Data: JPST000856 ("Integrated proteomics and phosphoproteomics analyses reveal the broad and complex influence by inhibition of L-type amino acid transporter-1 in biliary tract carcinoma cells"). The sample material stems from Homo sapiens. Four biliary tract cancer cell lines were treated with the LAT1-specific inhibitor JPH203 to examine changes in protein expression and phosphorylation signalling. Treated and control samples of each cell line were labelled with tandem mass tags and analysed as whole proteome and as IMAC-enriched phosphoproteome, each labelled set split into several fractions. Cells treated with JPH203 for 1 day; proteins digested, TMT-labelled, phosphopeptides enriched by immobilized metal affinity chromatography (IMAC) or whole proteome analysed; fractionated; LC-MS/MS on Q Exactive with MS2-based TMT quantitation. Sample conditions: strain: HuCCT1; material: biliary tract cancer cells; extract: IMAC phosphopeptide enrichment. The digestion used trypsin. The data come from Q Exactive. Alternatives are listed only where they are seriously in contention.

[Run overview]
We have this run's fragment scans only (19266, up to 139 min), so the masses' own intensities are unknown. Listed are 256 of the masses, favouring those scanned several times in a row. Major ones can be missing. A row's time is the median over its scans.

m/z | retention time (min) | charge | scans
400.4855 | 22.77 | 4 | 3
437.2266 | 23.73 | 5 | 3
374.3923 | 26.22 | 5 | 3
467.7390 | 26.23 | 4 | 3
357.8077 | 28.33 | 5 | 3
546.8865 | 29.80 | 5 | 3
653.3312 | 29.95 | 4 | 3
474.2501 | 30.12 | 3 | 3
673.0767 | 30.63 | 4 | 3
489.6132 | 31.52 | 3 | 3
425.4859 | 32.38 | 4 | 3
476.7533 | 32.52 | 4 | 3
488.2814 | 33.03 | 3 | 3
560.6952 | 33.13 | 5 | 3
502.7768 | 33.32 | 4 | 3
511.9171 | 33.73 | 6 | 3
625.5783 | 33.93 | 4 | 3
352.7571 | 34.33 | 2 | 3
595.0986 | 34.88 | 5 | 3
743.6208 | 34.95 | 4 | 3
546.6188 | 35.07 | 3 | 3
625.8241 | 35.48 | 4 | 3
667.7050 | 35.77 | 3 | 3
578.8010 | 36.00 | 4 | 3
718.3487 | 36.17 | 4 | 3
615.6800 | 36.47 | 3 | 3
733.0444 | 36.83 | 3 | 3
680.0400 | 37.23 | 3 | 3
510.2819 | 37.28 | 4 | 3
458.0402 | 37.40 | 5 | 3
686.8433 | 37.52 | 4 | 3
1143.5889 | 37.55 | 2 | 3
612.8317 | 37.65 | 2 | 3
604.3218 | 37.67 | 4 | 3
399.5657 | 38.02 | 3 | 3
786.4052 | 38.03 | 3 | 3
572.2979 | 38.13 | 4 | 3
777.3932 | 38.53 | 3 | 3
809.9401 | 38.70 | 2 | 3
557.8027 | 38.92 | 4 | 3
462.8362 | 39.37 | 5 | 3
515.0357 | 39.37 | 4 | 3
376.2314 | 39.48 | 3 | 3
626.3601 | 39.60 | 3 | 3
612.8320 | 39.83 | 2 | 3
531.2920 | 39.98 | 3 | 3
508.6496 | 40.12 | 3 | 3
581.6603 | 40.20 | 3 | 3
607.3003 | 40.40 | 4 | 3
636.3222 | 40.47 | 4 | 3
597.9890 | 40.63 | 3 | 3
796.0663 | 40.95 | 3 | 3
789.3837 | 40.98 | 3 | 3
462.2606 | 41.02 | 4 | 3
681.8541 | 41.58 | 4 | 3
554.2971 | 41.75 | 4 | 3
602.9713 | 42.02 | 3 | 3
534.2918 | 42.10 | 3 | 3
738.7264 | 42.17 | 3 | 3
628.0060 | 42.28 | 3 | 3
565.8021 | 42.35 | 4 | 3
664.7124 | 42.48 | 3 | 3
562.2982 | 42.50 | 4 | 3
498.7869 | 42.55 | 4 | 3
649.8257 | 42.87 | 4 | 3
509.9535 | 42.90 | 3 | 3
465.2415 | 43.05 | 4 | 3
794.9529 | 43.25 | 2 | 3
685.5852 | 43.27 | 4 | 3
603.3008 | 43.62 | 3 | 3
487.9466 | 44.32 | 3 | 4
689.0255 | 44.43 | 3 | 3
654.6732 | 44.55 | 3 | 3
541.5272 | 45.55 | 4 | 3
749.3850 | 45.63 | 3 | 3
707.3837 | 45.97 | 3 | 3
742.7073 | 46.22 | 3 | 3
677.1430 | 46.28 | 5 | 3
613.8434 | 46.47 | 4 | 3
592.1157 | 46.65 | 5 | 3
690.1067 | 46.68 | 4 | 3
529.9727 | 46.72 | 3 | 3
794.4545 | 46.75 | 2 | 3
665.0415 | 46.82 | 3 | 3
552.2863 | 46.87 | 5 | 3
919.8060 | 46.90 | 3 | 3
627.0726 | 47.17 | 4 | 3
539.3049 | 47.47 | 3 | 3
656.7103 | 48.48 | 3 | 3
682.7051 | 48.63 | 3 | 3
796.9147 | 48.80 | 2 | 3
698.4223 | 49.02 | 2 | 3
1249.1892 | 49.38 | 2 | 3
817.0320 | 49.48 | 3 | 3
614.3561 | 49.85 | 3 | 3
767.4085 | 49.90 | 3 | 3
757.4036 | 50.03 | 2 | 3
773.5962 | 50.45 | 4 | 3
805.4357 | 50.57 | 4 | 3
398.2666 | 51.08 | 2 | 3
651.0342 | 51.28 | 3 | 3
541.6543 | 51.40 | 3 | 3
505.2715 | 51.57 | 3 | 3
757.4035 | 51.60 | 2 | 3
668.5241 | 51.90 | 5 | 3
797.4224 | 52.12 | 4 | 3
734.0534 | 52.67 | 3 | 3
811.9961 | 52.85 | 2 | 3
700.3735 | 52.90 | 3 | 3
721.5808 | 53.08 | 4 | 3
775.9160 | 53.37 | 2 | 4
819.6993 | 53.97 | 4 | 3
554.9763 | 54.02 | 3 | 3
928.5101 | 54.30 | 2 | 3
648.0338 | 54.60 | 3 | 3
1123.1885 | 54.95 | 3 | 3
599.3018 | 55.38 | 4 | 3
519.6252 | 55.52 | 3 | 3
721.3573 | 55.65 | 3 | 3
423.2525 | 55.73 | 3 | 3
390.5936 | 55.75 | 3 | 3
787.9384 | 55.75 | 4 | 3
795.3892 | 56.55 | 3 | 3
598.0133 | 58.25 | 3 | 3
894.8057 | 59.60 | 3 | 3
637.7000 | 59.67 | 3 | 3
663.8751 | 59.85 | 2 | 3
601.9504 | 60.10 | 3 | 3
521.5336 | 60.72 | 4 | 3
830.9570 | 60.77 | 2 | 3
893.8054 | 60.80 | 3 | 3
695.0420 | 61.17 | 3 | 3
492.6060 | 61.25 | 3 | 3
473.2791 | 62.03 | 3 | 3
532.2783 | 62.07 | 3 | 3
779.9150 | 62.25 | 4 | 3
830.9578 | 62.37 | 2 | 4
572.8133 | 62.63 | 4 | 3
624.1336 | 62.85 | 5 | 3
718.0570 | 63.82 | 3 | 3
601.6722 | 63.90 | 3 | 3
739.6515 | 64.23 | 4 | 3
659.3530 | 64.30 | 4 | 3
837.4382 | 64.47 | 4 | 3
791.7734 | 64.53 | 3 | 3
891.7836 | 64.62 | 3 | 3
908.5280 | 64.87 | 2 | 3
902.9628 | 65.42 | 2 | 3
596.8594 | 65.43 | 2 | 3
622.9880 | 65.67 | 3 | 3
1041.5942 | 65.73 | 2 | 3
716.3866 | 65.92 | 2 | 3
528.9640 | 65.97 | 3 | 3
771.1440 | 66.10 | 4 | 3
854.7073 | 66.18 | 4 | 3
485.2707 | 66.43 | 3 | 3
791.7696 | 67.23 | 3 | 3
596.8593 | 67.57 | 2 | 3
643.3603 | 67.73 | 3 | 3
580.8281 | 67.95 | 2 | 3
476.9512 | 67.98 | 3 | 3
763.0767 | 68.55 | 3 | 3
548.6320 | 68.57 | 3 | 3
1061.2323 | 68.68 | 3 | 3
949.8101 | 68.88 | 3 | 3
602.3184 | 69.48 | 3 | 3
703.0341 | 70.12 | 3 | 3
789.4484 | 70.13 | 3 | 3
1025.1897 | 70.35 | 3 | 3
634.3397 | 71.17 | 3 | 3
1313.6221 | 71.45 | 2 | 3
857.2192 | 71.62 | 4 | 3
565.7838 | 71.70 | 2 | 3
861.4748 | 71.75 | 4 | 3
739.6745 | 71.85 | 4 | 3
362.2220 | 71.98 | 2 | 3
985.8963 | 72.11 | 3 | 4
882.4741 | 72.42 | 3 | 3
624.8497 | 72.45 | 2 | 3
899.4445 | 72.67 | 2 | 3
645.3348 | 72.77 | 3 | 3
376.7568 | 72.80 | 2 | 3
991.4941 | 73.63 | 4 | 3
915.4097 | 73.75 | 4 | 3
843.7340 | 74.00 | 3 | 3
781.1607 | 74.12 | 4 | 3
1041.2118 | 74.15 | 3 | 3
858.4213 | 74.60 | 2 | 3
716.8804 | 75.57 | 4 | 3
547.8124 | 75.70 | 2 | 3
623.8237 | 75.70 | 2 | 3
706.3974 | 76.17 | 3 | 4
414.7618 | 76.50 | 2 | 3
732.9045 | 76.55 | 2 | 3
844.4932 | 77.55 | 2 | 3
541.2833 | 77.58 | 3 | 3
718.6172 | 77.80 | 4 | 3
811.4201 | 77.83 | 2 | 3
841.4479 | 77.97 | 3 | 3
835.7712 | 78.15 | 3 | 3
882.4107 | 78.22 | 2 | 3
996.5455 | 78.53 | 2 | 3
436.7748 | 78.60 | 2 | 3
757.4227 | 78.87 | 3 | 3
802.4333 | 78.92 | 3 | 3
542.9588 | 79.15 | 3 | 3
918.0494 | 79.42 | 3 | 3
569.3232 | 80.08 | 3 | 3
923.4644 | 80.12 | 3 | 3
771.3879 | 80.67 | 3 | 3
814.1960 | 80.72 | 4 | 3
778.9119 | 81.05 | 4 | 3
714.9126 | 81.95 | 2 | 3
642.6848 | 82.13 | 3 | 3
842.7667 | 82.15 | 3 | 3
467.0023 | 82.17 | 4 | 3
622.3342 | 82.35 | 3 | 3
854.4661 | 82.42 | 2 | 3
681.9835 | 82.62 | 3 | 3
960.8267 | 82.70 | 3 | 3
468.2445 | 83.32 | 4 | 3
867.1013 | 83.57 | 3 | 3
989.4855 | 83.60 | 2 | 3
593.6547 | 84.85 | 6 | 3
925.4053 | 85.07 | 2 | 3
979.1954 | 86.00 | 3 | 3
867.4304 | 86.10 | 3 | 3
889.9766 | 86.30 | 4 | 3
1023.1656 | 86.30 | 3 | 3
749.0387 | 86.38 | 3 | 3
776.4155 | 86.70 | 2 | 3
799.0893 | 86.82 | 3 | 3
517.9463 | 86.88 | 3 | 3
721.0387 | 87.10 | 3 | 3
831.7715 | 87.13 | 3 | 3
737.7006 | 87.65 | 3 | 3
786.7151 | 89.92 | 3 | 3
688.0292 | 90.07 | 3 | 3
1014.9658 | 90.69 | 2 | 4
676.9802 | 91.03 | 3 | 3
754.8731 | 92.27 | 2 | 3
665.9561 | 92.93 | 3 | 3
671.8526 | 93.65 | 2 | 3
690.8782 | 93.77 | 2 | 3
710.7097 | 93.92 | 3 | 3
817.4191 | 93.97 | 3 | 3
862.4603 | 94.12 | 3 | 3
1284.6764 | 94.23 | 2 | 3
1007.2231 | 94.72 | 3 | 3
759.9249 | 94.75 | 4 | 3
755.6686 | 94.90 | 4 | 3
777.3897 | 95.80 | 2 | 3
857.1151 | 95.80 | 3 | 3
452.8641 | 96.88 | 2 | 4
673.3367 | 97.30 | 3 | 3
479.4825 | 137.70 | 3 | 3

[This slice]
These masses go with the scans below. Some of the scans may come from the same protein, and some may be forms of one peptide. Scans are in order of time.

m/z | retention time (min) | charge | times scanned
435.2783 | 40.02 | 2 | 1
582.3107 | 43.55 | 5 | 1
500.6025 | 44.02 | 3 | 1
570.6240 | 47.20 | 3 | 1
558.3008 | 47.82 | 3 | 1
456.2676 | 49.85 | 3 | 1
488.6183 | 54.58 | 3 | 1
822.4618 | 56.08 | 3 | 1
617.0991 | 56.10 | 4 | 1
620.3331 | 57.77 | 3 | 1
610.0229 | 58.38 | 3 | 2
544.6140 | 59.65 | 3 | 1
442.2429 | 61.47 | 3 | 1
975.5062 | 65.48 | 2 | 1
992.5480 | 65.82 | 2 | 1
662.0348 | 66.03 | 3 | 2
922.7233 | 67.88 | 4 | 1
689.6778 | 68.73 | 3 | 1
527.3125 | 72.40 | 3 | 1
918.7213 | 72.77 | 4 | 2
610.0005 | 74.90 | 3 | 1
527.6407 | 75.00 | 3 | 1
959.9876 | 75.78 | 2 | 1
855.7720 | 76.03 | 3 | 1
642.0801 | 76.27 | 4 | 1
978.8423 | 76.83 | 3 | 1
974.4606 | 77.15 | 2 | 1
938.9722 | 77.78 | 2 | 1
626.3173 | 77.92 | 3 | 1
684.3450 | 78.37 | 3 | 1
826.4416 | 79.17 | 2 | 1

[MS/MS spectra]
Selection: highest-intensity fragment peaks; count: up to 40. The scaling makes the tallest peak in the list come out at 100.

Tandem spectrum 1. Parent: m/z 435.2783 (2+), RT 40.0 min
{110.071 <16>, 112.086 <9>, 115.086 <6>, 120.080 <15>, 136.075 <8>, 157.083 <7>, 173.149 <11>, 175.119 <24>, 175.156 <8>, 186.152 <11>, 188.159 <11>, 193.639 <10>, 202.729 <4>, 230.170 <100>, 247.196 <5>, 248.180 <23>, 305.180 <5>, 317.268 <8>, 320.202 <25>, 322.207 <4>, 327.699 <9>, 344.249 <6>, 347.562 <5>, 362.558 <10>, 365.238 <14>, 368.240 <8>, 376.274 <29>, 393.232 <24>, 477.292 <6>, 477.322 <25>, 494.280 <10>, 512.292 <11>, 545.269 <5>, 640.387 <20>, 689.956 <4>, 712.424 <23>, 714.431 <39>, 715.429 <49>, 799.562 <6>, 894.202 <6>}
What it could be: unidentified

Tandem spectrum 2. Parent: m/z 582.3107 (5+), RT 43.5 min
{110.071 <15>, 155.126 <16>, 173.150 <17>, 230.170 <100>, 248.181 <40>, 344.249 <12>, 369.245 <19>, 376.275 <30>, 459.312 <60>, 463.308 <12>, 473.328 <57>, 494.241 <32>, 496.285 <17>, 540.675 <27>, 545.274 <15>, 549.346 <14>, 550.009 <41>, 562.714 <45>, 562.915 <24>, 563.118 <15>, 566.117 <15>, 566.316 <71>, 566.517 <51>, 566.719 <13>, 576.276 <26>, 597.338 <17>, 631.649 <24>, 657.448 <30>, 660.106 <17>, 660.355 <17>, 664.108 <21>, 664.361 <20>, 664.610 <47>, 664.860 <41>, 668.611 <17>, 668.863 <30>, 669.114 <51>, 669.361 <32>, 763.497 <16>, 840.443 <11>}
What it could be: none found

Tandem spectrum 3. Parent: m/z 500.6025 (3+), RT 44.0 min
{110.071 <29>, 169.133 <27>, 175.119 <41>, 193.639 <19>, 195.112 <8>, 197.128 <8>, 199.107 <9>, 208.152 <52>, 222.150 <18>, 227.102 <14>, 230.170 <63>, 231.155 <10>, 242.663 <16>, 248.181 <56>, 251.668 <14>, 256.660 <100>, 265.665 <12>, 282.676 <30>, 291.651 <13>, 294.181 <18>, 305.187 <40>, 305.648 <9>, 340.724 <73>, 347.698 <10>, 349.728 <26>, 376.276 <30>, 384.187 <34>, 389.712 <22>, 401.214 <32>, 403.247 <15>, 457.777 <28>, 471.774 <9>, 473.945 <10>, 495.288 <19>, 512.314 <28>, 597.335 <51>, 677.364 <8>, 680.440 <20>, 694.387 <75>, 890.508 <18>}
What it could be:
* [TMT6plex]-RGS[Phospho]PVPPVPER - 0.99
What each peak is: 169.133 is int. PV-CO | 175.119 is y1 | 193.639 is b1^2 | 195.112 is int. PP | 197.128 is int. PV | 199.107 is int. PE-CO | 222.150 is b2^2 | 227.102 is int. PE | 230.170 is tag ion | 256.660 is b3-H3PO4^2 | 294.181 is int. PVP | 305.187 is b4-H3PO4^2 | 305.648 is b3^2 | 347.698 is y6^2 | 384.187 is y3-NH3 | 401.214 is y3 | 403.247 is b6-H3PO4^2 | 512.314 is b3-H3PO4 | 597.335 is y5 | 677.364 is y6-NH3 | 694.387 is y6 | 890.508 is y8

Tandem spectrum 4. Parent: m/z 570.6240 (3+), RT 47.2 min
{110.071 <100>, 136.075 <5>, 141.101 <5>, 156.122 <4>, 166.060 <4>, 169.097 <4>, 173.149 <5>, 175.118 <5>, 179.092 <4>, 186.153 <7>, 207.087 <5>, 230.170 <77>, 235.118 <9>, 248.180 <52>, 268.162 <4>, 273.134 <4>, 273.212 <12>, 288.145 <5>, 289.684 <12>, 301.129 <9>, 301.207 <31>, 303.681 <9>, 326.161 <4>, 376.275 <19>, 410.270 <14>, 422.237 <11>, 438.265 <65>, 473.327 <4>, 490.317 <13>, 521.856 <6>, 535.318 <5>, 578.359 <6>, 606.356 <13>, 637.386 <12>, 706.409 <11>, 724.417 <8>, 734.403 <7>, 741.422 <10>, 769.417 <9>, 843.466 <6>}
What it could be:
* [TMT6plex]-AHPAYHS[Phospho]FNK[TMT6plex] - 0.99
What each peak is: 110.071 is immonium H | 136.075 is immonium Y | 141.101 is int. PA-CO | 169.097 is int. PA | 230.170 is tag ion | 235.118 is int. HP | 268.162 is b3^2 | 273.134 is int. YH-CO | 273.212 is a1 | 301.129 is int. YH | 301.207 is b1 | 303.681 is b4^2 | 376.275 is y1 | 410.270 is a2 | 422.237 is y5-H3PO4^2 | 438.265 is b2 | 490.317 is y2 | 535.318 is b3 | 578.359 is a4 | 606.356 is b4 | 637.386 is y3 | 706.409 is y4-H3PO4 | 741.422 is a5 | 769.417 is b5 | 843.466 is y5-H3PO4

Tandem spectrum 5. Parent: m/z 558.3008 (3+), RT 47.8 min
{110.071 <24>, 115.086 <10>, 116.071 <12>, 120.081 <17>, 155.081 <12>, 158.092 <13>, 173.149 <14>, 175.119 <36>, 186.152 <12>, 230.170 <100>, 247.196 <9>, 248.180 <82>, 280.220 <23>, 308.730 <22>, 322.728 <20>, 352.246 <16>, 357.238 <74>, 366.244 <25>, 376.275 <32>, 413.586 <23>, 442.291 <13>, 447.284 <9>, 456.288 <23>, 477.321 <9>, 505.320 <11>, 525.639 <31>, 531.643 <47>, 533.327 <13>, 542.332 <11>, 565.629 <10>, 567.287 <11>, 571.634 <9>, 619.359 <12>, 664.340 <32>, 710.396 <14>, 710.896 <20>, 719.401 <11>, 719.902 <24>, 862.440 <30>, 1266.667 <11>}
What it could be:
* [TMT6plex]-K[TMT6plex]GS[Phospho]PTPGFSTR - 0.98
What each peak is: 120.081 is immonium F | 158.092 is y1-NH3 | 175.119 is y1 | 230.170 is tag ion | 322.728 is b2^2 | 357.238 is b3-H3PO4^2 | 456.288 is b5-H3PO4^2 | 525.639 is parent-H3PO4^3 | 533.327 is b7-H3PO4^2 | 567.287 is y5 | 664.340 is y6 | 862.440 is y8

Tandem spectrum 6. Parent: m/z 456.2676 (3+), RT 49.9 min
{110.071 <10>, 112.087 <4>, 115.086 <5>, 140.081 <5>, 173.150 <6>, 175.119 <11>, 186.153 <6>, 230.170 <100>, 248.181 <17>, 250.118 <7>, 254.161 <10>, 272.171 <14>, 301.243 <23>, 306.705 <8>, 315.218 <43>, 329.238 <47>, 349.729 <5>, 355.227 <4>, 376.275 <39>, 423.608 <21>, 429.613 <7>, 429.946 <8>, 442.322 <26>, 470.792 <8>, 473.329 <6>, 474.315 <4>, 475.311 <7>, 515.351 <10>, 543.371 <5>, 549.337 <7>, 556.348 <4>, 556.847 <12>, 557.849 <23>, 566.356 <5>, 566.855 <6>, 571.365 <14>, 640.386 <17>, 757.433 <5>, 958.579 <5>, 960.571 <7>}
What it could be:
* [TMT6plex]-VLES[Phospho]PRK[TMT6plex] - 0.99
What each peak is: 112.087 is immonium R-NH3 | 230.170 is tag ion | 254.161 is int. PR | 301.243 is a1 | 306.705 is y3-NH3^2 | 315.218 is y3^2 | 329.238 is b1 | 349.729 is y4-H3PO4^2 | 376.275 is y1 | 423.608 is parent-H3PO4^3 | 442.322 is b2 | 470.792 is y6-H3PO4^2 | 515.351 is y2-NH3 | 543.371 is a3 | 571.365 is b3 | 640.386 is b4-H3PO4

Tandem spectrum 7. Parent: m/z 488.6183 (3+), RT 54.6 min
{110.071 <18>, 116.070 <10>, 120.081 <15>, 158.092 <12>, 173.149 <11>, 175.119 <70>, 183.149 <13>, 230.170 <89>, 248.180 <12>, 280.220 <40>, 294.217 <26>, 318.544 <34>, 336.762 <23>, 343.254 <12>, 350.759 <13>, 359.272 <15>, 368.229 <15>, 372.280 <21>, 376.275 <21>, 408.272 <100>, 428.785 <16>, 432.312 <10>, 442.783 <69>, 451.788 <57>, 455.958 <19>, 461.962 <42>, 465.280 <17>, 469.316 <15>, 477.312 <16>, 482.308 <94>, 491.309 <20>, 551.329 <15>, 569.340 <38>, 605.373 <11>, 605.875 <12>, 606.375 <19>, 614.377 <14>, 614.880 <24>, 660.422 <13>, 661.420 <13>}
What it could be:
* [TMT6plex]-K[TMT6plex]IDS[Phospho]PPIR - 0.99
What each peak is: 158.092 is y1-NH3 | 175.119 is y1 | 230.170 is tag ion | 294.217 is b1^2 | 350.759 is b2^2 | 368.229 is y3-NH3 | 408.272 is b3^2 | 442.783 is b4-H3PO4^2 | 455.958 is parent-H3PO4^3 | 465.280 is y4-NH3 | 482.308 is y4 | 491.309 is b5-H3PO4^2 | 551.329 is y5-H3PO4

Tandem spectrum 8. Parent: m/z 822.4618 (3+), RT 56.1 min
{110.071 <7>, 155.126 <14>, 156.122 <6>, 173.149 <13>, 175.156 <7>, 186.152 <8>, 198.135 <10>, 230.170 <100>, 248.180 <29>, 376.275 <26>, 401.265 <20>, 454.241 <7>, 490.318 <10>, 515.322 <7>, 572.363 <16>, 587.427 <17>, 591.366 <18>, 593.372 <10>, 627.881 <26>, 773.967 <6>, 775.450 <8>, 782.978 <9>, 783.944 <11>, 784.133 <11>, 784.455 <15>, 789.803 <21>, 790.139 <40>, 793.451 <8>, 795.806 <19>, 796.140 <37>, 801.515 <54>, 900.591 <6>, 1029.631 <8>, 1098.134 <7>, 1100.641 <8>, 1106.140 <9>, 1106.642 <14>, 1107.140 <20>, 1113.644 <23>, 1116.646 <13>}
What it could be:
* [TMT6plex]-K[TMT6plex]VDVERS[Phospho]PGGTPLTNK[TMT6plex] - 0.99
What each peak is: 230.170 is tag ion | 376.275 is y1 | 401.265 is b3^2 | 490.318 is y2 | 515.322 is b5^2 | 587.427 is b1 | 591.366 is y3 | 593.372 is b6^2 | 627.881 is b7-H3PO4^2 | 789.803 is parent-H3PO4^3 | 790.139 is parent-H3PO4^3 M+1 | 801.515 is b3 | 900.591 is b4 | 1029.631 is b5 | 1113.644 is y9

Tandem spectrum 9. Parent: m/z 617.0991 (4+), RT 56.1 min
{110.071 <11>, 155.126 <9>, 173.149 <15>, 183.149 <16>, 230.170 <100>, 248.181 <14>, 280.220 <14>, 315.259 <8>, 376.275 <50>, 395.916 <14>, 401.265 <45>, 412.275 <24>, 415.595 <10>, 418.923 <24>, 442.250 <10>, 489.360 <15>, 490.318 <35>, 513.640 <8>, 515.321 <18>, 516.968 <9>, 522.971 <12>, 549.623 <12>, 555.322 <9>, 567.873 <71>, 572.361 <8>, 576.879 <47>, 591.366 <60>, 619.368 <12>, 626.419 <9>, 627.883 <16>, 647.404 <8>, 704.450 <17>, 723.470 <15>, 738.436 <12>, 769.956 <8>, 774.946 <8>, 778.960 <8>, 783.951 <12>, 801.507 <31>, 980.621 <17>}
Same neutral mass as scan 8, in a different charge state and at about the same time. Shared peaks include that scan's b3^2, b5^2, y1, y2 and y3.
What it could be:
* [TMT6plex]-K[TMT6plex]VDVERS[Phospho]PGGTPLTNK[TMT6plex] - 0.95
* [TMT6plex]-K[TMT6plex]VDVERSPGGT[Phospho]PLTNK[TMT6plex] - 0.05
These differ only in where the modification sits.
What each peak is, taking the likeliest candidate: 230.170 is tag ion | 376.275 is y1 | 395.916 is b6^3 | 401.265 is b3^2 | 490.318 is y2 | 515.321 is b5^2 | 591.366 is y3 | 627.883 is b7-H3PO4^2 | 704.450 is y4 | 783.951 is b11-H3PO4^2 | 801.507 is y5

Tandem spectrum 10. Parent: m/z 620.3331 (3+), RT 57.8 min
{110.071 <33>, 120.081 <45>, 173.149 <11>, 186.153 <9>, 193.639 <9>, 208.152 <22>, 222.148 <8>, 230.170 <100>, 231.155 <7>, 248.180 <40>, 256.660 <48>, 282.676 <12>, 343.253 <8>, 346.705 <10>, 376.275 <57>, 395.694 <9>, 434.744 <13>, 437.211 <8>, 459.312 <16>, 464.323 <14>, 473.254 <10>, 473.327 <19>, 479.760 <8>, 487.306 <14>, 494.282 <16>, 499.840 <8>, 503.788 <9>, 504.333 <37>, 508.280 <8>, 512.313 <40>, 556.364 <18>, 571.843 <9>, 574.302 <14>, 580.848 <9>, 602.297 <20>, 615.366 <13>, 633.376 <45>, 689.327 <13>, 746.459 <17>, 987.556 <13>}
What it could be:
* [TMT6plex]-RGS[Phospho]PTTGFIEQK[TMT6plex] - 0.99
What each peak is: 120.081 is immonium F | 193.639 is b1^2 | 222.148 is b2^2 | 230.170 is tag ion | 256.660 is b3-H3PO4^2 | 376.275 is y1 | 395.694 is b5-H2O^2 | 434.744 is b7-H3PO4^2 | 487.306 is y2-NH3 | 504.333 is y2 | 508.280 is b8-H3PO4^2 | 512.313 is b3-H3PO4 | 615.366 is y3-H2O | 633.376 is y3 | 689.327 is b4-H2O | 746.459 is y4

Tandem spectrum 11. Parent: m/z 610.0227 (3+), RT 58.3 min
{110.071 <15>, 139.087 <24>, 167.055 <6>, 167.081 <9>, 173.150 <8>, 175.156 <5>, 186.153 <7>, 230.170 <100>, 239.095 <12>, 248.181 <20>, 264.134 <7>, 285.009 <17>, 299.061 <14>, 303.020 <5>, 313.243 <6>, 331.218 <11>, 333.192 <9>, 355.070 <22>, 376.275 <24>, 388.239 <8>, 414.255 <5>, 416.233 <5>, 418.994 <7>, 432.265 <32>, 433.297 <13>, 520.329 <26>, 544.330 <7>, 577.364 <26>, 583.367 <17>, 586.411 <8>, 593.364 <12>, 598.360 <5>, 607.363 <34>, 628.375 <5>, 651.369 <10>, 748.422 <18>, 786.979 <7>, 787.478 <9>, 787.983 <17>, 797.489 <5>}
What it could be:
* [TMT6plex]-EGLSNK[TMT6plex]VS[Phospho]VK[TMT6plex] - 0.80
* [TMT6plex]-EGLS[Phospho]NK[TMT6plex]VSVK[TMT6plex] - 0.10
These differ only in where the modification sits.
What each peak is, taking the likeliest candidate: 230.170 is tag ion | 331.218 is a1 | 376.275 is y1 | 388.239 is a2 | 416.233 is b2 | 544.330 is b6^2 | 577.364 is parent-H3PO4^3 | 628.375 is b8-H3PO4^2

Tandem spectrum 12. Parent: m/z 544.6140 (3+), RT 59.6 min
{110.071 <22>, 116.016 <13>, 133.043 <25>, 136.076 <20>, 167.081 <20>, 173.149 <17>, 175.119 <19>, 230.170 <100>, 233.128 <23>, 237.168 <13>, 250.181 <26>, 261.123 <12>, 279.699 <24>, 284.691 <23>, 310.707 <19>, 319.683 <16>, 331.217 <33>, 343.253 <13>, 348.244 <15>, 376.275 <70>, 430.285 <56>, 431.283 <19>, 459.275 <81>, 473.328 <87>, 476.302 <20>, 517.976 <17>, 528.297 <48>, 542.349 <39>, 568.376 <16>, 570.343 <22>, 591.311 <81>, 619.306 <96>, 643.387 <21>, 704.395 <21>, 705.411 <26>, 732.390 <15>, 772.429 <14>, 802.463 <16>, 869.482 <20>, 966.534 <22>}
What it could be:
* [TMT6plex]-TQC[Carbamidomethyl]IPYS[Phospho]PK[TMT6plex] - 0.99
What each peak is: 133.043 is immonium C(cam) | 136.076 is immonium Y | 230.170 is tag ion | 233.128 is int. PY-CO | 237.168 is y2^2 | 261.123 is int. PY | 331.217 is b1 | 376.275 is y1 | 431.283 is a2 | 459.275 is b2 | 473.328 is y2 | 542.349 is y3-H3PO4 | 591.311 is a3 | 619.306 is b3 | 704.395 is a4 | 705.411 is y4-H3PO4 | 732.390 is b4 | 802.463 is y5-H3PO4

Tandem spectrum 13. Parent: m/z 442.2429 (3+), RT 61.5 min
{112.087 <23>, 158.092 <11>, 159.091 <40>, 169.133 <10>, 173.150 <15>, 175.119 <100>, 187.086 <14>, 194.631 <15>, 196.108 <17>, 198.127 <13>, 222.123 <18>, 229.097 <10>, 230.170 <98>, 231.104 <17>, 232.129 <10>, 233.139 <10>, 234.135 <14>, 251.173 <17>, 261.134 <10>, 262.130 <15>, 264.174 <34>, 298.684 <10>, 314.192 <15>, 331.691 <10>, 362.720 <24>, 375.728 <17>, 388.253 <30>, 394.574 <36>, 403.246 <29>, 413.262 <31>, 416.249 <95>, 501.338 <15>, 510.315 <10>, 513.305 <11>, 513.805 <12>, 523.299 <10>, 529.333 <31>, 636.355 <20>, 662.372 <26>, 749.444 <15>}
What it could be:
* [TMT6plex]-WLTS[Phospho]PVRR at M+1 - 0.70
What each peak is: 112.087 is immonium R-NH3 | 158.092 is y1-NH3 | 159.091 is immonium W | 175.119 is y1 | 230.170 is tag ion | 264.174 is y4^2 | 298.684 is y5-H3PO4^2 | 314.192 is y2-NH3 | 388.253 is a1 | 413.262 is y3-NH3 | 416.249 is b1 | 501.338 is a2 | 510.315 is y4-NH3 | 529.333 is b2

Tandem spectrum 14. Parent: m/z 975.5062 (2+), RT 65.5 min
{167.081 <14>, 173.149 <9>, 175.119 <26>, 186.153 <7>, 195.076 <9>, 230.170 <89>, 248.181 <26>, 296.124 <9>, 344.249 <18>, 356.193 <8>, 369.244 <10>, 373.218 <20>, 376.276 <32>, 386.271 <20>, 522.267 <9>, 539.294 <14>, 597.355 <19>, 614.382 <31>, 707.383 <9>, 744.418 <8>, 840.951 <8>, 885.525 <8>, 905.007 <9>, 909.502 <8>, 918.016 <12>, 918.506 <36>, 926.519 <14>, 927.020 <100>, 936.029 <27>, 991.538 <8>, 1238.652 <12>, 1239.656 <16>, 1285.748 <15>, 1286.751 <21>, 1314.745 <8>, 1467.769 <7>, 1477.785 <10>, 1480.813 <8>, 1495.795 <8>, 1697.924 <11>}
What it could be:
* [TMT6plex]-RIDFTPVSPAPS[Phospho]PTR - 0.85
What each peak is: 175.119 is y1 | 230.170 is tag ion | 356.193 is y3-NH3 | 373.218 is y3 | 386.271 is b1 | 539.294 is y5-H3PO4 | 597.355 is b3-NH3 | 614.382 is b3 | 707.383 is y7-H3PO4 | 744.418 is b4-NH3 | 926.519 is parent-H3PO4^2 | 1238.652 is y12-H3PO4 | 1239.656 is y12-H3PO4 M+1

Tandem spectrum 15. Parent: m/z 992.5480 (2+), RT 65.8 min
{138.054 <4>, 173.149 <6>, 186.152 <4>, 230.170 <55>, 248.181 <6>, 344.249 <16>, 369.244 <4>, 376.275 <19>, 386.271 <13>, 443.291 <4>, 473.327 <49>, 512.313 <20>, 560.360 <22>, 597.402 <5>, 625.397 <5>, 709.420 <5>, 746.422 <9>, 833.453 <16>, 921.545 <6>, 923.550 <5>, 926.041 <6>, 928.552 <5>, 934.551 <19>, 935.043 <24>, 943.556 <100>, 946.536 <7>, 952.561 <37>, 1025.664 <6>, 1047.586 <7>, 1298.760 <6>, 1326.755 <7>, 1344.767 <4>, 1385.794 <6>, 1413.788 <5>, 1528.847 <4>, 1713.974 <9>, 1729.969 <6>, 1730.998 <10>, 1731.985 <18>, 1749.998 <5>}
What it could be:
* [TMT6plex]-RGS[Phospho]LTLTISGESPK[TMT6plex] - 0.85
* [TMT6plex]-RGSLT[Phospho]LTISGESPK[TMT6plex] - 0.15
These differ only in where the modification sits.
What each peak is, taking the likeliest candidate: 230.170 is tag ion | 376.275 is y1 | 386.271 is b1 | 443.291 is b2 | 473.327 is y2 | 512.313 is b3-H3PO4 | 560.360 is y3 | 625.397 is b4-H3PO4 | 746.422 is y5 | 833.453 is y6 | 943.556 is parent-H3PO4^2 | 946.536 is y7 | 1047.586 is y8 | 1326.755 is b11-H3PO4 | 1413.788 is b12-H3PO4

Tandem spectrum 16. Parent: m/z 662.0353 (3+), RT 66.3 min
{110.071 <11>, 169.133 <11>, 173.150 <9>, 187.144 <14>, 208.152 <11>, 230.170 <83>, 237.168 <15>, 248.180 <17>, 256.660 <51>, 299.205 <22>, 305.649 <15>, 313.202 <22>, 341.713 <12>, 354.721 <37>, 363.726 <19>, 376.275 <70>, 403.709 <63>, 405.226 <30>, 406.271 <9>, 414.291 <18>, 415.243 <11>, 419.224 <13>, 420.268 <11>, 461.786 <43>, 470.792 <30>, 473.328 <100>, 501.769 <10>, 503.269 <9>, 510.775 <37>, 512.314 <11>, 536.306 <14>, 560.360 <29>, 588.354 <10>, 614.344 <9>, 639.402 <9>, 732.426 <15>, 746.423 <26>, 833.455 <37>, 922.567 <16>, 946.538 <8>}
The same neutral mass as scan 15, in a different charge state and at about the same time. Shared peaks include that scan's y1, y2, y3, y5, y6 and y7.
What it could be:
* [TMT6plex]-RGS[Phospho]LTLTISGESPK[TMT6plex] - 0.99
What each peak is: 230.170 is tag ion | 237.168 is y2^2 | 256.660 is b3-H3PO4^2 | 305.649 is b3^2 | 313.202 is b4-H3PO4^2 | 363.726 is b5-H3PO4^2 | 376.275 is y1 | 403.709 is b5-H2O^2 | 420.268 is b6-H3PO4^2 | 470.792 is b7-H3PO4^2 | 473.328 is y2 | 510.775 is b7-H2O^2 | 512.314 is b3-H3PO4 | 560.360 is y3 | 746.423 is y5 | 833.455 is y6 | 946.538 is y7

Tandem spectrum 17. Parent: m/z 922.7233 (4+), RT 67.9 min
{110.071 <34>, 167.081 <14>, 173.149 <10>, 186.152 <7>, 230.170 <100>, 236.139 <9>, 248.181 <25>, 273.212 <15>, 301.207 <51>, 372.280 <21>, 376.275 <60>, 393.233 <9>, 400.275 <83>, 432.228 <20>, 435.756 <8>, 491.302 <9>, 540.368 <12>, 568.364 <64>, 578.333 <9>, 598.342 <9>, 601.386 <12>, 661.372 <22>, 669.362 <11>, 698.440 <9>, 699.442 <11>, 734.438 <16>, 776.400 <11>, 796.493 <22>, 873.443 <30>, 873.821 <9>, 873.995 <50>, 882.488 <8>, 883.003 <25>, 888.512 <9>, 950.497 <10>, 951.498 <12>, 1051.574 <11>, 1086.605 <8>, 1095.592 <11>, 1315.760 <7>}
What it could be:
* [TMT6plex]-AVPAPS[Phospho]PGPTHNSPELGRPPAAGVLAPDM[Oxidation]SDK[TMT6plex] - 0.90
What each peak is: 110.071 is immonium H | 230.170 is tag ion | 273.212 is a1 | 301.207 is b1 | 372.280 is a2 | 376.275 is y1 | 400.275 is b2 | 491.302 is y2 | 540.368 is a4 | 568.364 is b4 | 578.333 is y3 | 661.372 is y4-CH4SO | 669.362 is b12-H3PO4^2 | 734.438 is b6-H3PO4 | 776.400 is y5-CH4SO | 888.512 is b8-H3PO4 | 1086.605 is b10-H3PO4

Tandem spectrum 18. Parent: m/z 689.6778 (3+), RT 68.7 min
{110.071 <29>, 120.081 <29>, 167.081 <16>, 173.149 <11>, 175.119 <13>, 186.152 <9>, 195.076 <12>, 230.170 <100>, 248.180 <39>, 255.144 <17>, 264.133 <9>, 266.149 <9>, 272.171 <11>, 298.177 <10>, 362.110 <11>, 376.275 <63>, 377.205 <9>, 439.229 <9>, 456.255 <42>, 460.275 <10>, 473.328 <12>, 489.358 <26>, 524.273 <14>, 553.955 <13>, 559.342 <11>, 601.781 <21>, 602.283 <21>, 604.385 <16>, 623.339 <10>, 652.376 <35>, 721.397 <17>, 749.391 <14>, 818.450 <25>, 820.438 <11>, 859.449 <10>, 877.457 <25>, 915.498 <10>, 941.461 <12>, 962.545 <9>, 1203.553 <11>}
What it could be:
* [TMT6plex]-M[Oxidation]FVSSSGLPPS[Phospho]PVPSPR - 0.99
What each peak is: 120.081 is immonium F | 175.119 is y1 | 230.170 is tag ion | 255.144 is y2-NH3 | 272.171 is y2 | 362.110 is int. PPS[Phospho] | 377.205 is b1 | 439.229 is y4-NH3 | 456.255 is y4 | 460.275 is b2-CH4SO | 524.273 is b2 | 559.342 is b3-CH4SO | 623.339 is b3 | 652.376 is y6 | 721.397 is y7-H3PO4 | 818.450 is y8-H3PO4 | 820.438 is b6-CH4SO | 877.457 is b7-CH4SO | 915.498 is y9-H3PO4 | 941.461 is b7

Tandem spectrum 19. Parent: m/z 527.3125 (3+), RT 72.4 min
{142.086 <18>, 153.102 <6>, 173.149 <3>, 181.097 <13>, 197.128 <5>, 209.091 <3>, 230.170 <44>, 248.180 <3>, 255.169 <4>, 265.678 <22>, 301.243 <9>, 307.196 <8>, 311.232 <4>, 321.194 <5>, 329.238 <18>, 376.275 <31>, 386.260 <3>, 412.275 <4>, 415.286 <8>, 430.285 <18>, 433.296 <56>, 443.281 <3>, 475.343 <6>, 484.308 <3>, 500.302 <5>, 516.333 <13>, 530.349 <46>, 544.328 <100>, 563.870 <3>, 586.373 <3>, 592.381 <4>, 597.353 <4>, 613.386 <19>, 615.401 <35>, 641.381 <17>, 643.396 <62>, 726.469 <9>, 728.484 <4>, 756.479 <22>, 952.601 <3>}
What it could be:
* [TMT6plex]-VTNVLIT[Phospho]PGK[TMT6plex] - 0.99
What each peak is: 230.170 is tag ion | 265.678 is y3^2 | 301.243 is a1 | 307.196 is y4-H3PO4^2 | 329.238 is b1 | 376.275 is y1 | 412.275 is b2-H2O | 415.286 is y2-H2O | 430.285 is b2 | 433.296 is y2 | 516.333 is a3 | 530.349 is y3 | 544.328 is b3 | 613.386 is y4-H3PO4 | 615.401 is a4 | 643.396 is b4 | 726.469 is y5-H3PO4 | 728.484 is a5 | 756.479 is b5 | 952.601 is b7-H3PO4

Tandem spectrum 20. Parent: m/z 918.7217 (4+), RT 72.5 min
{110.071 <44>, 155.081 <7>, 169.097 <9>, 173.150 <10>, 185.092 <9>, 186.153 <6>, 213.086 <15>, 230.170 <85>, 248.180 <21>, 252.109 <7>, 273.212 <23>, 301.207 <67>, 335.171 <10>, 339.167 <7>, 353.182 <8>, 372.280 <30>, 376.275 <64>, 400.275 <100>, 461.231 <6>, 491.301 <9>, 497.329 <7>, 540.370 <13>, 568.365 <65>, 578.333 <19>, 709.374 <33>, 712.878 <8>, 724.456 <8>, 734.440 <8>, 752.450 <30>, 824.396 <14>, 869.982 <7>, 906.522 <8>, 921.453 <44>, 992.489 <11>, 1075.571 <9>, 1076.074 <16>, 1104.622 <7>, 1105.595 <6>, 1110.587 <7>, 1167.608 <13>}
Against scan 17, this peptide measures about 16.01 Da lighter. Shared peaks include scan 17's b1, b2, b4, y1, y2 and y3.
What it could be:
* [TMT6plex]-AVPAPSPGPTHNS[Phospho]PELGRPPAAGVLAPDMSDK[TMT6plex] - 0.98
What each peak is: 110.071 is immonium H | 155.081 is int. PG | 169.097 is int. PA | 185.092 is int. PS | 213.086 is int. PD | 230.170 is tag ion | 252.109 is int. HN | 273.212 is a1 | 301.207 is b1 | 339.167 is int. PSPG | 353.182 is int. PAPS | 372.280 is a2 | 376.275 is y1 | 400.275 is b2 | 461.231 is y6^2 | 491.301 is y2 | 497.329 is b3 | 540.370 is a4 | 568.365 is b4 | 578.333 is y3 | 709.374 is y4 | 712.878 is b13-H3PO4^2 | 724.456 is a6 | 734.440 is b6-H2O | 752.450 is b6 | 824.396 is y5 | 906.522 is b8 | 921.453 is y6 | 992.489 is y7 | 1075.571 is y19^2 | 1076.074 is y19^2 M+1 | 1104.622 is b10

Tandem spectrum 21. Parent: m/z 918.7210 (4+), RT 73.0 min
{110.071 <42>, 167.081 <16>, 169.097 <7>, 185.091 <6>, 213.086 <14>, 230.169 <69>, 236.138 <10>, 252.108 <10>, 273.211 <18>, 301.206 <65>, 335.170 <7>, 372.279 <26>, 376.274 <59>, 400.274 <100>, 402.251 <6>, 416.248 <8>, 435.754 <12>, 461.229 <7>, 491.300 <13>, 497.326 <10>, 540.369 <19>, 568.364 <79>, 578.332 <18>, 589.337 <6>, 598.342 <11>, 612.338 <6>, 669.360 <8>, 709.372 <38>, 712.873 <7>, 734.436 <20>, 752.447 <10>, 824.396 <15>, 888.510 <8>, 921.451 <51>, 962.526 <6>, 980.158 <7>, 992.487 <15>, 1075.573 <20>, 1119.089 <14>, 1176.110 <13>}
The same precursor as scan 20. A modification may sit on another residue here, which would move the fragments between the two sites. Shared peaks include that scan's y2, y3, y4, y5, y6, y6^2, y7 and y19^2.
What it could be:
* [TMT6plex]-AVPAPS[Phospho]PGPTHNSPELGRPPAAGVLAPDMSDK[TMT6plex] - 0.90
* [TMT6plex]-AVPAPSPGPT[Phospho]HNSPELGRPPAAGVLAPDMSDK[TMT6plex] - 0.05
These differ only in where the modification sits.
What each peak is, taking the likeliest candidate: 110.071 is immonium H | 167.081 is int. SP-H2O | 169.097 is int. PA | 185.091 is int. SP | 213.086 is int. PD | 230.169 is tag ion | 252.108 is int. HN | 273.211 is a1 | 301.206 is b1 | 372.279 is a2 | 376.274 is y1 | 400.274 is b2 | 461.229 is y6^2 | 491.300 is y2 | 497.326 is b3 | 540.369 is a4 | 568.364 is b4 | 578.332 is y3 | 612.338 is b11-H3PO4^2 | 669.360 is b12-H3PO4^2 | 709.372 is y4 | 712.873 is b13-H3PO4^2 | 734.436 is b6-H3PO4 | 824.396 is y5 | 888.510 is b8-H3PO4 | 921.451 is y6 | 962.526 is y17^2 | 992.487 is y7 | 1075.573 is y19^2 | 1119.089 is y20^2 | 1176.110 is y21^2

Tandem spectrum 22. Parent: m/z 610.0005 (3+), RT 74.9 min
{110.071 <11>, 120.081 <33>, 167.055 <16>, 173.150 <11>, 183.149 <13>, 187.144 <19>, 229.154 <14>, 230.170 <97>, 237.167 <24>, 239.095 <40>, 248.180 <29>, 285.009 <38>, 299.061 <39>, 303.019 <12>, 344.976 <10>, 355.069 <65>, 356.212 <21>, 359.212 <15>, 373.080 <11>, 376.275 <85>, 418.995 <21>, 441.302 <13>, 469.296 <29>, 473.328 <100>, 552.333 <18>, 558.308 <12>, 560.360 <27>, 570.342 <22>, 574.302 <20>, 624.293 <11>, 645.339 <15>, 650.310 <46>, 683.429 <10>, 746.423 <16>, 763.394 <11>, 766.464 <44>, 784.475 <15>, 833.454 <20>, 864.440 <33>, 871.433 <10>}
Compared with scan 15, the neutral mass is about 156.10 Da lighter. Recurring here: scan 15's y1, y2, y3, y5 and y6.
What it could be:
* [TMT6plex]-GS[Phospho]LTLTISGESPK[TMT6plex] - 0.99
What each peak is: 230.170 is tag ion | 237.167 is y2^2 | 356.212 is b2-H3PO4 | 376.275 is y1 | 469.296 is b3-H3PO4 | 473.328 is y2 | 560.360 is y3 | 570.342 is b4-H3PO4 | 650.310 is b4-H2O | 683.429 is b5-H3PO4 | 746.423 is y5 | 763.394 is b5-H2O | 784.475 is b6-H3PO4 | 833.454 is y6 | 864.440 is b6-H2O

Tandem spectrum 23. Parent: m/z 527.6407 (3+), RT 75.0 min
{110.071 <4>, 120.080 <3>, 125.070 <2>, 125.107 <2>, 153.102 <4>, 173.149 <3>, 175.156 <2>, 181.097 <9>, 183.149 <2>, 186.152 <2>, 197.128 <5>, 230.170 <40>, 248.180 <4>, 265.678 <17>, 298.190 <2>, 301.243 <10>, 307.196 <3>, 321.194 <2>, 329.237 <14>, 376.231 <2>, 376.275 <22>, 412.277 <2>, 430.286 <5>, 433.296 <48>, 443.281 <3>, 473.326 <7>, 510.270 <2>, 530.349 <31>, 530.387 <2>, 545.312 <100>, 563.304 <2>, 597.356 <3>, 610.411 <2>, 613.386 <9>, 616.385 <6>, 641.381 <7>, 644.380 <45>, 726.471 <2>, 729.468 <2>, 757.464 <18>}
Against scan 19, this peptide measures about 0.98 Da heavier. The peaks in common include that scan's b1, b2, y1, y2, y3 and y3^2. Shifted by that mass: scan 19's b3 to 545.312, b4 to 644.380, b5 to 757.464.
What it could be:
* [TMT6plex]-VTN[Deamidated]VLIT[Phospho]PGK[TMT6plex] - 0.90
What each peak is: 230.170 is tag ion | 265.678 is y3^2 | 301.243 is a1 | 307.196 is y4-H3PO4^2 | 329.237 is b1 | 376.275 is y1 | 412.277 is b2-H2O | 430.286 is b2 | 433.296 is y2 | 530.349 is y3 | 545.312 is b3 | 613.386 is y4-H3PO4 | 616.385 is a4 | 644.380 is b4 | 726.471 is y5-H3PO4 | 729.468 is a5 | 757.464 is b5

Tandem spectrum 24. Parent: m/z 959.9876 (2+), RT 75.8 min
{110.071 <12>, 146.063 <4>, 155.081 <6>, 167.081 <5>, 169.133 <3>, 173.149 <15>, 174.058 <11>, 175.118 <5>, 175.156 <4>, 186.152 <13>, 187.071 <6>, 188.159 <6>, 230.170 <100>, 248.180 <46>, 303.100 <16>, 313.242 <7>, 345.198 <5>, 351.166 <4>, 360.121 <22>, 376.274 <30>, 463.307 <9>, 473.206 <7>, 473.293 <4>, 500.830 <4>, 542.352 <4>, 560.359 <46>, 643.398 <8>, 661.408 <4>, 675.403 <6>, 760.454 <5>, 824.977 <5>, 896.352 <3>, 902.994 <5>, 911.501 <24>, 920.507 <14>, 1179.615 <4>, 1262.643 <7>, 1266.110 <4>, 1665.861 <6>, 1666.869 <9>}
What it could be:
* [Acetyl]-MEGISNFK[TMT6plex]T[Phospho]PSK[TMT6plex] - 0.95
* [Acetyl]-MEGIS[Phospho]NFK[TMT6plex]TPSK[TMT6plex] - 0.05
These differ only in where the modification sits.
What each peak is, taking the likeliest candidate: 146.063 is a1 | 174.058 is b1 | 230.170 is tag ion | 303.100 is b2 | 360.121 is b3 | 376.274 is y1 | 463.307 is y2 | 473.206 is b4 | 542.352 is y3-H2O | 560.359 is y3 | 643.398 is y4-H3PO4

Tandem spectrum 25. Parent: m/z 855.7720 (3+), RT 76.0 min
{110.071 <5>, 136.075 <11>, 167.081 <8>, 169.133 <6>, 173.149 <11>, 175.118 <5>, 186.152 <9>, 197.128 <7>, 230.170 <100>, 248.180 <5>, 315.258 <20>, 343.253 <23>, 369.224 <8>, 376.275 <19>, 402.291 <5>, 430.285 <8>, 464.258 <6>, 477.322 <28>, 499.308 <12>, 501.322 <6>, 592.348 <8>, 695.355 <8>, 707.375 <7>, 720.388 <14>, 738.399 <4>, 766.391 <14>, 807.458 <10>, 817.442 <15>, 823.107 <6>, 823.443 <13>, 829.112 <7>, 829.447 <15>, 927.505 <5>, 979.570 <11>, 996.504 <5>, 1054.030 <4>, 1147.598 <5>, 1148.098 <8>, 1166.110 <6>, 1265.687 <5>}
What it could be:
* [TMT6plex]-LSS[Phospho]ATANALYSSNLRDDTK[TMT6plex] - 0.55
* [TMT6plex]-LSSAT[Phospho]ANALYSSNLRDDTK[TMT6plex] - 0.30
These differ only in where the modification sits.
What each peak is, taking the likeliest candidate: 136.075 is immonium Y | 230.170 is tag ion | 315.258 is a1 | 343.253 is b1 | 376.275 is y1 | 402.291 is a2 | 430.285 is b2 | 477.322 is y2 | 499.308 is b3-H3PO4 | 592.348 is y3 | 707.375 is y4 | 823.107 is parent-H3PO4^3 | 823.443 is parent-H3PO4^3 M+1 | 927.505 is b8-H3PO4

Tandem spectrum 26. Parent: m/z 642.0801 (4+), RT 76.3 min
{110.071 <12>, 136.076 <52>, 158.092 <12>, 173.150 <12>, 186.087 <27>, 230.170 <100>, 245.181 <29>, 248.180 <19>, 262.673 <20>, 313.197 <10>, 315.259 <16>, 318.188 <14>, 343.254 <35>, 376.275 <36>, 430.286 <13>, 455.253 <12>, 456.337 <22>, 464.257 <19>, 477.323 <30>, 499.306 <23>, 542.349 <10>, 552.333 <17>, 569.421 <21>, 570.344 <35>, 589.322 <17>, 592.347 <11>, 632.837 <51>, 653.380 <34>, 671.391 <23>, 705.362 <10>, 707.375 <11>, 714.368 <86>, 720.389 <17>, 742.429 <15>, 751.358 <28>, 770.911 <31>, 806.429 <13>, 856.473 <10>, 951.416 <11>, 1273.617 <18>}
What it could be:
* [TMT6plex]-LSS[Phospho]ATANALYSSNLRDDTK[TMT6plex] - 0.90
What each peak is: 136.076 is immonium Y | 158.092 is int. AN-CO | 186.087 is int. AN | 230.170 is tag ion | 315.259 is a1 | 343.254 is b1 | 376.275 is y1 | 430.286 is b2 | 477.323 is y2 | 499.306 is b3-H3PO4 | 570.344 is b4-H3PO4 | 589.322 is y8^2 | 592.347 is y3 | 632.837 is y9^2 | 671.391 is b5-H3PO4 | 705.362 is y10-H2O^2 | 707.375 is y4 | 714.368 is y10^2 | 742.429 is b6-H3PO4 | 751.358 is b5-H2O | 770.911 is y11^2 | 806.429 is y12^2 | 856.473 is b7-H3PO4

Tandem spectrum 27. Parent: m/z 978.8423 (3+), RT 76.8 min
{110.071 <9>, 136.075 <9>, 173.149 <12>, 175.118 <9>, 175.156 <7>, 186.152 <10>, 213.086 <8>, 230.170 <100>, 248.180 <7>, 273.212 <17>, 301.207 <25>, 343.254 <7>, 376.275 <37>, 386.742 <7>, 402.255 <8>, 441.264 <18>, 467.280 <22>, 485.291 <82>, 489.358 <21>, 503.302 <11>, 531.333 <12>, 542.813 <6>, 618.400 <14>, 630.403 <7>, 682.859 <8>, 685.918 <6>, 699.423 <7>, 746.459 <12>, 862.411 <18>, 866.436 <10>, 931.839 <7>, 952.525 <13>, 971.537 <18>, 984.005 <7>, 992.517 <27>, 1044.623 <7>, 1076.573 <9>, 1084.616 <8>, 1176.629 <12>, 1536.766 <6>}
What it could be:
* [TMT6plex]-ATTPPNQGRPDS[Phospho]PVYANLQELK[TMT6plex] - 0.50
* [TMT6plex]-ATTPPNQGRPDSPVY[Phospho]ANLQELK[TMT6plex] - 0.40
These differ only in where the modification sits.
What each peak is, taking the likeliest candidate: 136.075 is immonium Y | 230.170 is tag ion | 273.212 is a1 | 301.207 is b1 | 376.275 is y1 | 402.255 is b2 | 485.291 is b3-H2O | 489.358 is y2 | 503.302 is b3 | 618.400 is y3 | 682.859 is b11^2 | 746.459 is y4 | 1044.623 is y7

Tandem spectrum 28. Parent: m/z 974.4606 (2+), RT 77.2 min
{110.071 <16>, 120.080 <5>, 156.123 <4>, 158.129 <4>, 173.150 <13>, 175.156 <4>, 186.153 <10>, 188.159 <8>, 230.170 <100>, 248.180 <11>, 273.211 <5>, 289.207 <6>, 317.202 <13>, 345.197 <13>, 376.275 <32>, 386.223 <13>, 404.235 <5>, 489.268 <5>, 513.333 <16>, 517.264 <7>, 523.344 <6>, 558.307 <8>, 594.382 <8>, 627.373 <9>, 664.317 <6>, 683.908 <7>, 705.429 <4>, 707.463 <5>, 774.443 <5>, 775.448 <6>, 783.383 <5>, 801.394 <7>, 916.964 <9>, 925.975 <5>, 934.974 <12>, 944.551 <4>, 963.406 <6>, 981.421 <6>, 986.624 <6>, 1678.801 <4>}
What it could be:
* [TMT6plex]-SS[Phospho]MEMEGIFNHK[TMT6plex] - 0.98
What each peak is: 110.071 is immonium H | 120.080 is immonium F | 230.170 is tag ion | 289.207 is a1 | 317.202 is b1 | 376.275 is y1 | 386.223 is b2-H3PO4 | 513.333 is y2 | 517.264 is b3-H3PO4 | 627.373 is y3 | 774.443 is y4 | 944.551 is y6 | 963.406 is b7-H3PO4

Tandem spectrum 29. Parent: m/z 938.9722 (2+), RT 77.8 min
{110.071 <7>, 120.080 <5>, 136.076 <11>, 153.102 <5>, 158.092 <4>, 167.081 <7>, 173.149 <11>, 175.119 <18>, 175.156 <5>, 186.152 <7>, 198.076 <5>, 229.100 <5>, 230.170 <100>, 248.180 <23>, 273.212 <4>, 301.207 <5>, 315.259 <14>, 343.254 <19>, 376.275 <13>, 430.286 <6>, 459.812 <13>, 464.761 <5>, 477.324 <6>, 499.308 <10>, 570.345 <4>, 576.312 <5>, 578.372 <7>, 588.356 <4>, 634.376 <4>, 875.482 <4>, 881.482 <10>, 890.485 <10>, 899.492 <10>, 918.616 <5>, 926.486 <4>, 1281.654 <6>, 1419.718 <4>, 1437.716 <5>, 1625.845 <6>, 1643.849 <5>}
What it could be:
* [TMT6plex]-LSSAT[Phospho]ANALYSSNLR - 0.50
* [TMT6plex]-LSSATANALY[Phospho]SSNLR - 0.20
* [TMT6plex]-LSS[Phospho]ATANALYSSNLR - 0.15
These differ only in where the modification sits.
What each peak is, taking the likeliest candidate: 136.076 is immonium Y | 158.092 is y1-NH3 | 175.119 is y1 | 230.170 is tag ion | 315.259 is a1 | 343.254 is b1 | 430.286 is b2 | 499.308 is b3-H2O | 570.345 is b4-H2O | 576.312 is y5 | 588.356 is b4

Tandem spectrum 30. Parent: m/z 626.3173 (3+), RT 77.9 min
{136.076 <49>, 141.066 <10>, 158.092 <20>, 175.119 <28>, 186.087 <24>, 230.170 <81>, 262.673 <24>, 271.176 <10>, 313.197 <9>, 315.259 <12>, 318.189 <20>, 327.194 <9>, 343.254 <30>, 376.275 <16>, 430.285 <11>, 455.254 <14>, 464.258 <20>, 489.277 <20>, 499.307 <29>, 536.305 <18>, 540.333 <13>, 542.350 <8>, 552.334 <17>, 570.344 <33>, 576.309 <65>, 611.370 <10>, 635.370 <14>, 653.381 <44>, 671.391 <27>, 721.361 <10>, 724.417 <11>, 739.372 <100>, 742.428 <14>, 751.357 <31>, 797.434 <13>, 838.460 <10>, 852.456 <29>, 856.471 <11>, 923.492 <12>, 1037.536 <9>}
What it could be:
* [TMT6plex]-LSS[Phospho]ATANALYSSNLR - 0.95
What each peak is: 136.076 is immonium Y | 158.092 is y1-NH3 | 175.119 is y1 | 186.087 is int. AN | 230.170 is tag ion | 271.176 is y2-NH3 | 315.259 is a1 | 343.254 is b1 | 430.285 is b2 | 489.277 is y4 | 499.307 is b3-H3PO4 | 570.344 is b4-H3PO4 | 576.309 is y5 | 671.391 is b5-H3PO4 | 721.361 is y6-H2O | 739.372 is y6 | 742.428 is b6-H3PO4 | 751.357 is b5-H2O | 852.456 is y7 | 856.471 is b7-H3PO4 | 923.492 is y8 | 1037.536 is y9

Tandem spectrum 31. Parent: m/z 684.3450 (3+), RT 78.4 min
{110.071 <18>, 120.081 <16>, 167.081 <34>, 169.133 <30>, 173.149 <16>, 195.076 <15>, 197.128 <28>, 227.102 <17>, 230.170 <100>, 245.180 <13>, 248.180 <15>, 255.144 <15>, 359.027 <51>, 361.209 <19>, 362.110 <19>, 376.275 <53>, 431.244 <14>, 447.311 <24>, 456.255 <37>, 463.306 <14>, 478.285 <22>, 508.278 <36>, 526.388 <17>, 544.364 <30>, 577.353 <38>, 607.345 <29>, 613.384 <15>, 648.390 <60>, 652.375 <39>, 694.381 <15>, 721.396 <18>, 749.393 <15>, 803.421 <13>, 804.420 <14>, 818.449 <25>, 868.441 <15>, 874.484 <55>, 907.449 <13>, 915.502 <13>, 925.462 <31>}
Compared with scan 18, this peptide measures about 16.00 Da lighter. The peaks in common include scan 18's y4 and y6. Shifted by that mass: scan 18's b1 to 361.209, b2 to 508.278, b3 to 607.345, b7 to 925.462.
What it could be:
* [TMT6plex]-MFVSSSGLPPS[Phospho]PVPSPR - 0.99
What each peak is: 120.081 is immonium F | 230.170 is tag ion | 255.144 is y2-NH3 | 361.209 is b1 | 362.110 is int. PPS[Phospho] | 456.255 is y4 | 508.278 is b2 | 607.345 is b3 | 652.375 is y6 | 694.381 is b4 | 721.396 is y7-H3PO4 | 818.449 is y8-H3PO4 | 868.441 is b6 | 907.449 is b7-H2O | 915.502 is y9-H3PO4 | 925.462 is b7

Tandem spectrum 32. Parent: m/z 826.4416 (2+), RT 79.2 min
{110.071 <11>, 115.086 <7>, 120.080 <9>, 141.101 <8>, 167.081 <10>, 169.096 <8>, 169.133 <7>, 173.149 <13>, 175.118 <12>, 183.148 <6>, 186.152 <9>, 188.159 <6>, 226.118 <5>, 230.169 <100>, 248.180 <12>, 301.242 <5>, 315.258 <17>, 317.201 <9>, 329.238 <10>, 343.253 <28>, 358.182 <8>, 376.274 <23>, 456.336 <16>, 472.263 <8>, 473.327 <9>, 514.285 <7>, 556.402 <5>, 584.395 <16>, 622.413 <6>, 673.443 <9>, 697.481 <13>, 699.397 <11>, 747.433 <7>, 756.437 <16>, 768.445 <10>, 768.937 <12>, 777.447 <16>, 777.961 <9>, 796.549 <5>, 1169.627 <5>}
What it could be:
* [TMT6plex]-LLQLVEDRGS[Phospho]GR - 0.99
What each peak is: 175.118 is y1 | 230.169 is tag ion | 315.258 is a1 | 343.253 is b1 | 358.182 is y4-H3PO4 | 456.336 is b2 | 514.285 is y5-H3PO4 | 556.402 is a3 | 584.395 is b3 | 697.481 is b4 | 777.447 is parent-H3PO4^2 | 796.549 is b5

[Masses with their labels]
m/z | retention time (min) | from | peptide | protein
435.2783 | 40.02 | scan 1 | unassigned | -
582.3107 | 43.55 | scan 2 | unassigned | -
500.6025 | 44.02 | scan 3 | [TMT6plex]-RGS[Phospho]PVPPVPER | FAM83H
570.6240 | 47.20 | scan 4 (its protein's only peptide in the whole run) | [TMT6plex]-AHPAYHS[Phospho]FNK[TMT6plex] | COG2 (rests on one peptide)
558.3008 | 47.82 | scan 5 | [TMT6plex]-K[TMT6plex]GS[Phospho]PTPGFSTR | FAM83H
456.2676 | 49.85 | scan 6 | [TMT6plex]-VLES[Phospho]PRK[TMT6plex] | TRIO
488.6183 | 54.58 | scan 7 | [TMT6plex]-K[TMT6plex]IDS[Phospho]PPIR | SRGAP1
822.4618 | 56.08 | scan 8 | [TMT6plex]-K[TMT6plex]VDVERS[Phospho]PGGTPLTNK[TMT6plex] | PRR11
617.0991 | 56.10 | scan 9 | [TMT6plex]-K[TMT6plex]VDVERS[Phospho]PGGTPLTNK[TMT6plex] (site uncertain) | PRR11
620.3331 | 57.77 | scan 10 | [TMT6plex]-RGS[Phospho]PTTGFIEQK[TMT6plex] | FAM83H
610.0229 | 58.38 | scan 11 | [TMT6plex]-EGLSNK[TMT6plex]VS[Phospho]VK[TMT6plex] (site uncertain) | TRIO
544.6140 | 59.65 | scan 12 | [TMT6plex]-TQC[Carbamidomethyl]IPYS[Phospho]PK[TMT6plex] | TAF1D
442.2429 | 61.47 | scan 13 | [TMT6plex]-WLTS[Phospho]PVRR at M+1 (uncertain) | TRIO (or a close relative), if the peptide is right
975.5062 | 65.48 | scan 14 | [TMT6plex]-RIDFTPVSPAPS[Phospho]PTR | PABIR2
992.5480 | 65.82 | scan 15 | [TMT6plex]-RGS[Phospho]LTLTISGESPK[TMT6plex] (site uncertain) | FAM83H
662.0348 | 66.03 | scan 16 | [TMT6plex]-RGS[Phospho]LTLTISGESPK[TMT6plex] | FAM83H
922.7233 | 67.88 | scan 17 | [TMT6plex]-AVPAPS[Phospho]PGPTHNSPELGRPPAAGVLAPDM[Oxidation]SDK[TMT6plex] | FAM83H
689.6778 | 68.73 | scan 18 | [TMT6plex]-M[Oxidation]FVSSSGLPPS[Phospho]PVPSPR | PABIR2
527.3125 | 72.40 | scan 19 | [TMT6plex]-VTNVLIT[Phospho]PGK[TMT6plex] | PRR11
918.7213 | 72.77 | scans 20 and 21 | [TMT6plex]-AVPAPSPGPTHNS[Phospho]PELGRPPAAGVLAPDMSDK[TMT6plex] | FAM83H
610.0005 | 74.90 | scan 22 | [TMT6plex]-GS[Phospho]LTLTISGESPK[TMT6plex] | FAM83H
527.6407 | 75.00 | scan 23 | [TMT6plex]-VTN[Deamidated]VLIT[Phospho]PGK[TMT6plex] | PRR11
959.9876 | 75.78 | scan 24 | [Acetyl]-MEGISNFK[TMT6plex]T[Phospho]PSK[TMT6plex] (site uncertain) | PBK
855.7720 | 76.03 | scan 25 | [TMT6plex]-LSS[Phospho]ATANALYSSNLRDDTK[TMT6plex] (site uncertain) | FAM83H
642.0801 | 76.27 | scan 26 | [TMT6plex]-LSS[Phospho]ATANALYSSNLRDDTK[TMT6plex] | FAM83H
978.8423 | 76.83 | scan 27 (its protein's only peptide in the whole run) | [TMT6plex]-ATTPPNQGRPDS[Phospho]PVYANLQELK[TMT6plex] (site uncertain) | ARHGAP12 (rests on one peptide)
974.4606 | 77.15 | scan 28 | [TMT6plex]-SS[Phospho]MEMEGIFNHK[TMT6plex] | TRIO
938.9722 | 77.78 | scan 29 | [TMT6plex]-LSSAT[Phospho]ANALYSSNLR (site uncertain) | FAM83H
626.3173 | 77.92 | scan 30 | [TMT6plex]-LSS[Phospho]ATANALYSSNLR | FAM83H
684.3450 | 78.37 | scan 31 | [TMT6plex]-MFVSSSGLPPS[Phospho]PVPSPR | PABIR2
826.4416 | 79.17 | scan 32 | [TMT6plex]-LLQLVEDRGS[Phospho]GR | DDX5

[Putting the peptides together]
- Scans 3, 5, 10, 15, 16, 17, 20, 21, 22, 25, 26, 29 and 30: 8 peptides of Protein FAM83H (FAM83H, Q6ZRV2). These scans cover residues 879-901, 912-922, 934-947, 1023-1041 and 1056-1087 of its 1179 residues.
- Scans 6, 11 and 28: 3 peptides of Triple functional domain protein (TRIO, O75962). These scans cover residues 1723-1734, 2414-2420 and 2664-2673 of its 3097 residues. Scan 13 may belong here too.
- Scans 8, 9, 19 and 23: 2 peptides of Proline-rich protein 11 (PRR11, Q96HE9). These scans cover residues 281-290 and 301-316 of its 360 residues.
- Scans 14, 18 and 31: 2 peptides of PABIR family member 2 (PABIR2, Q7Z309). These scans cover residues 108-122 and 127-143 of its 247 residues.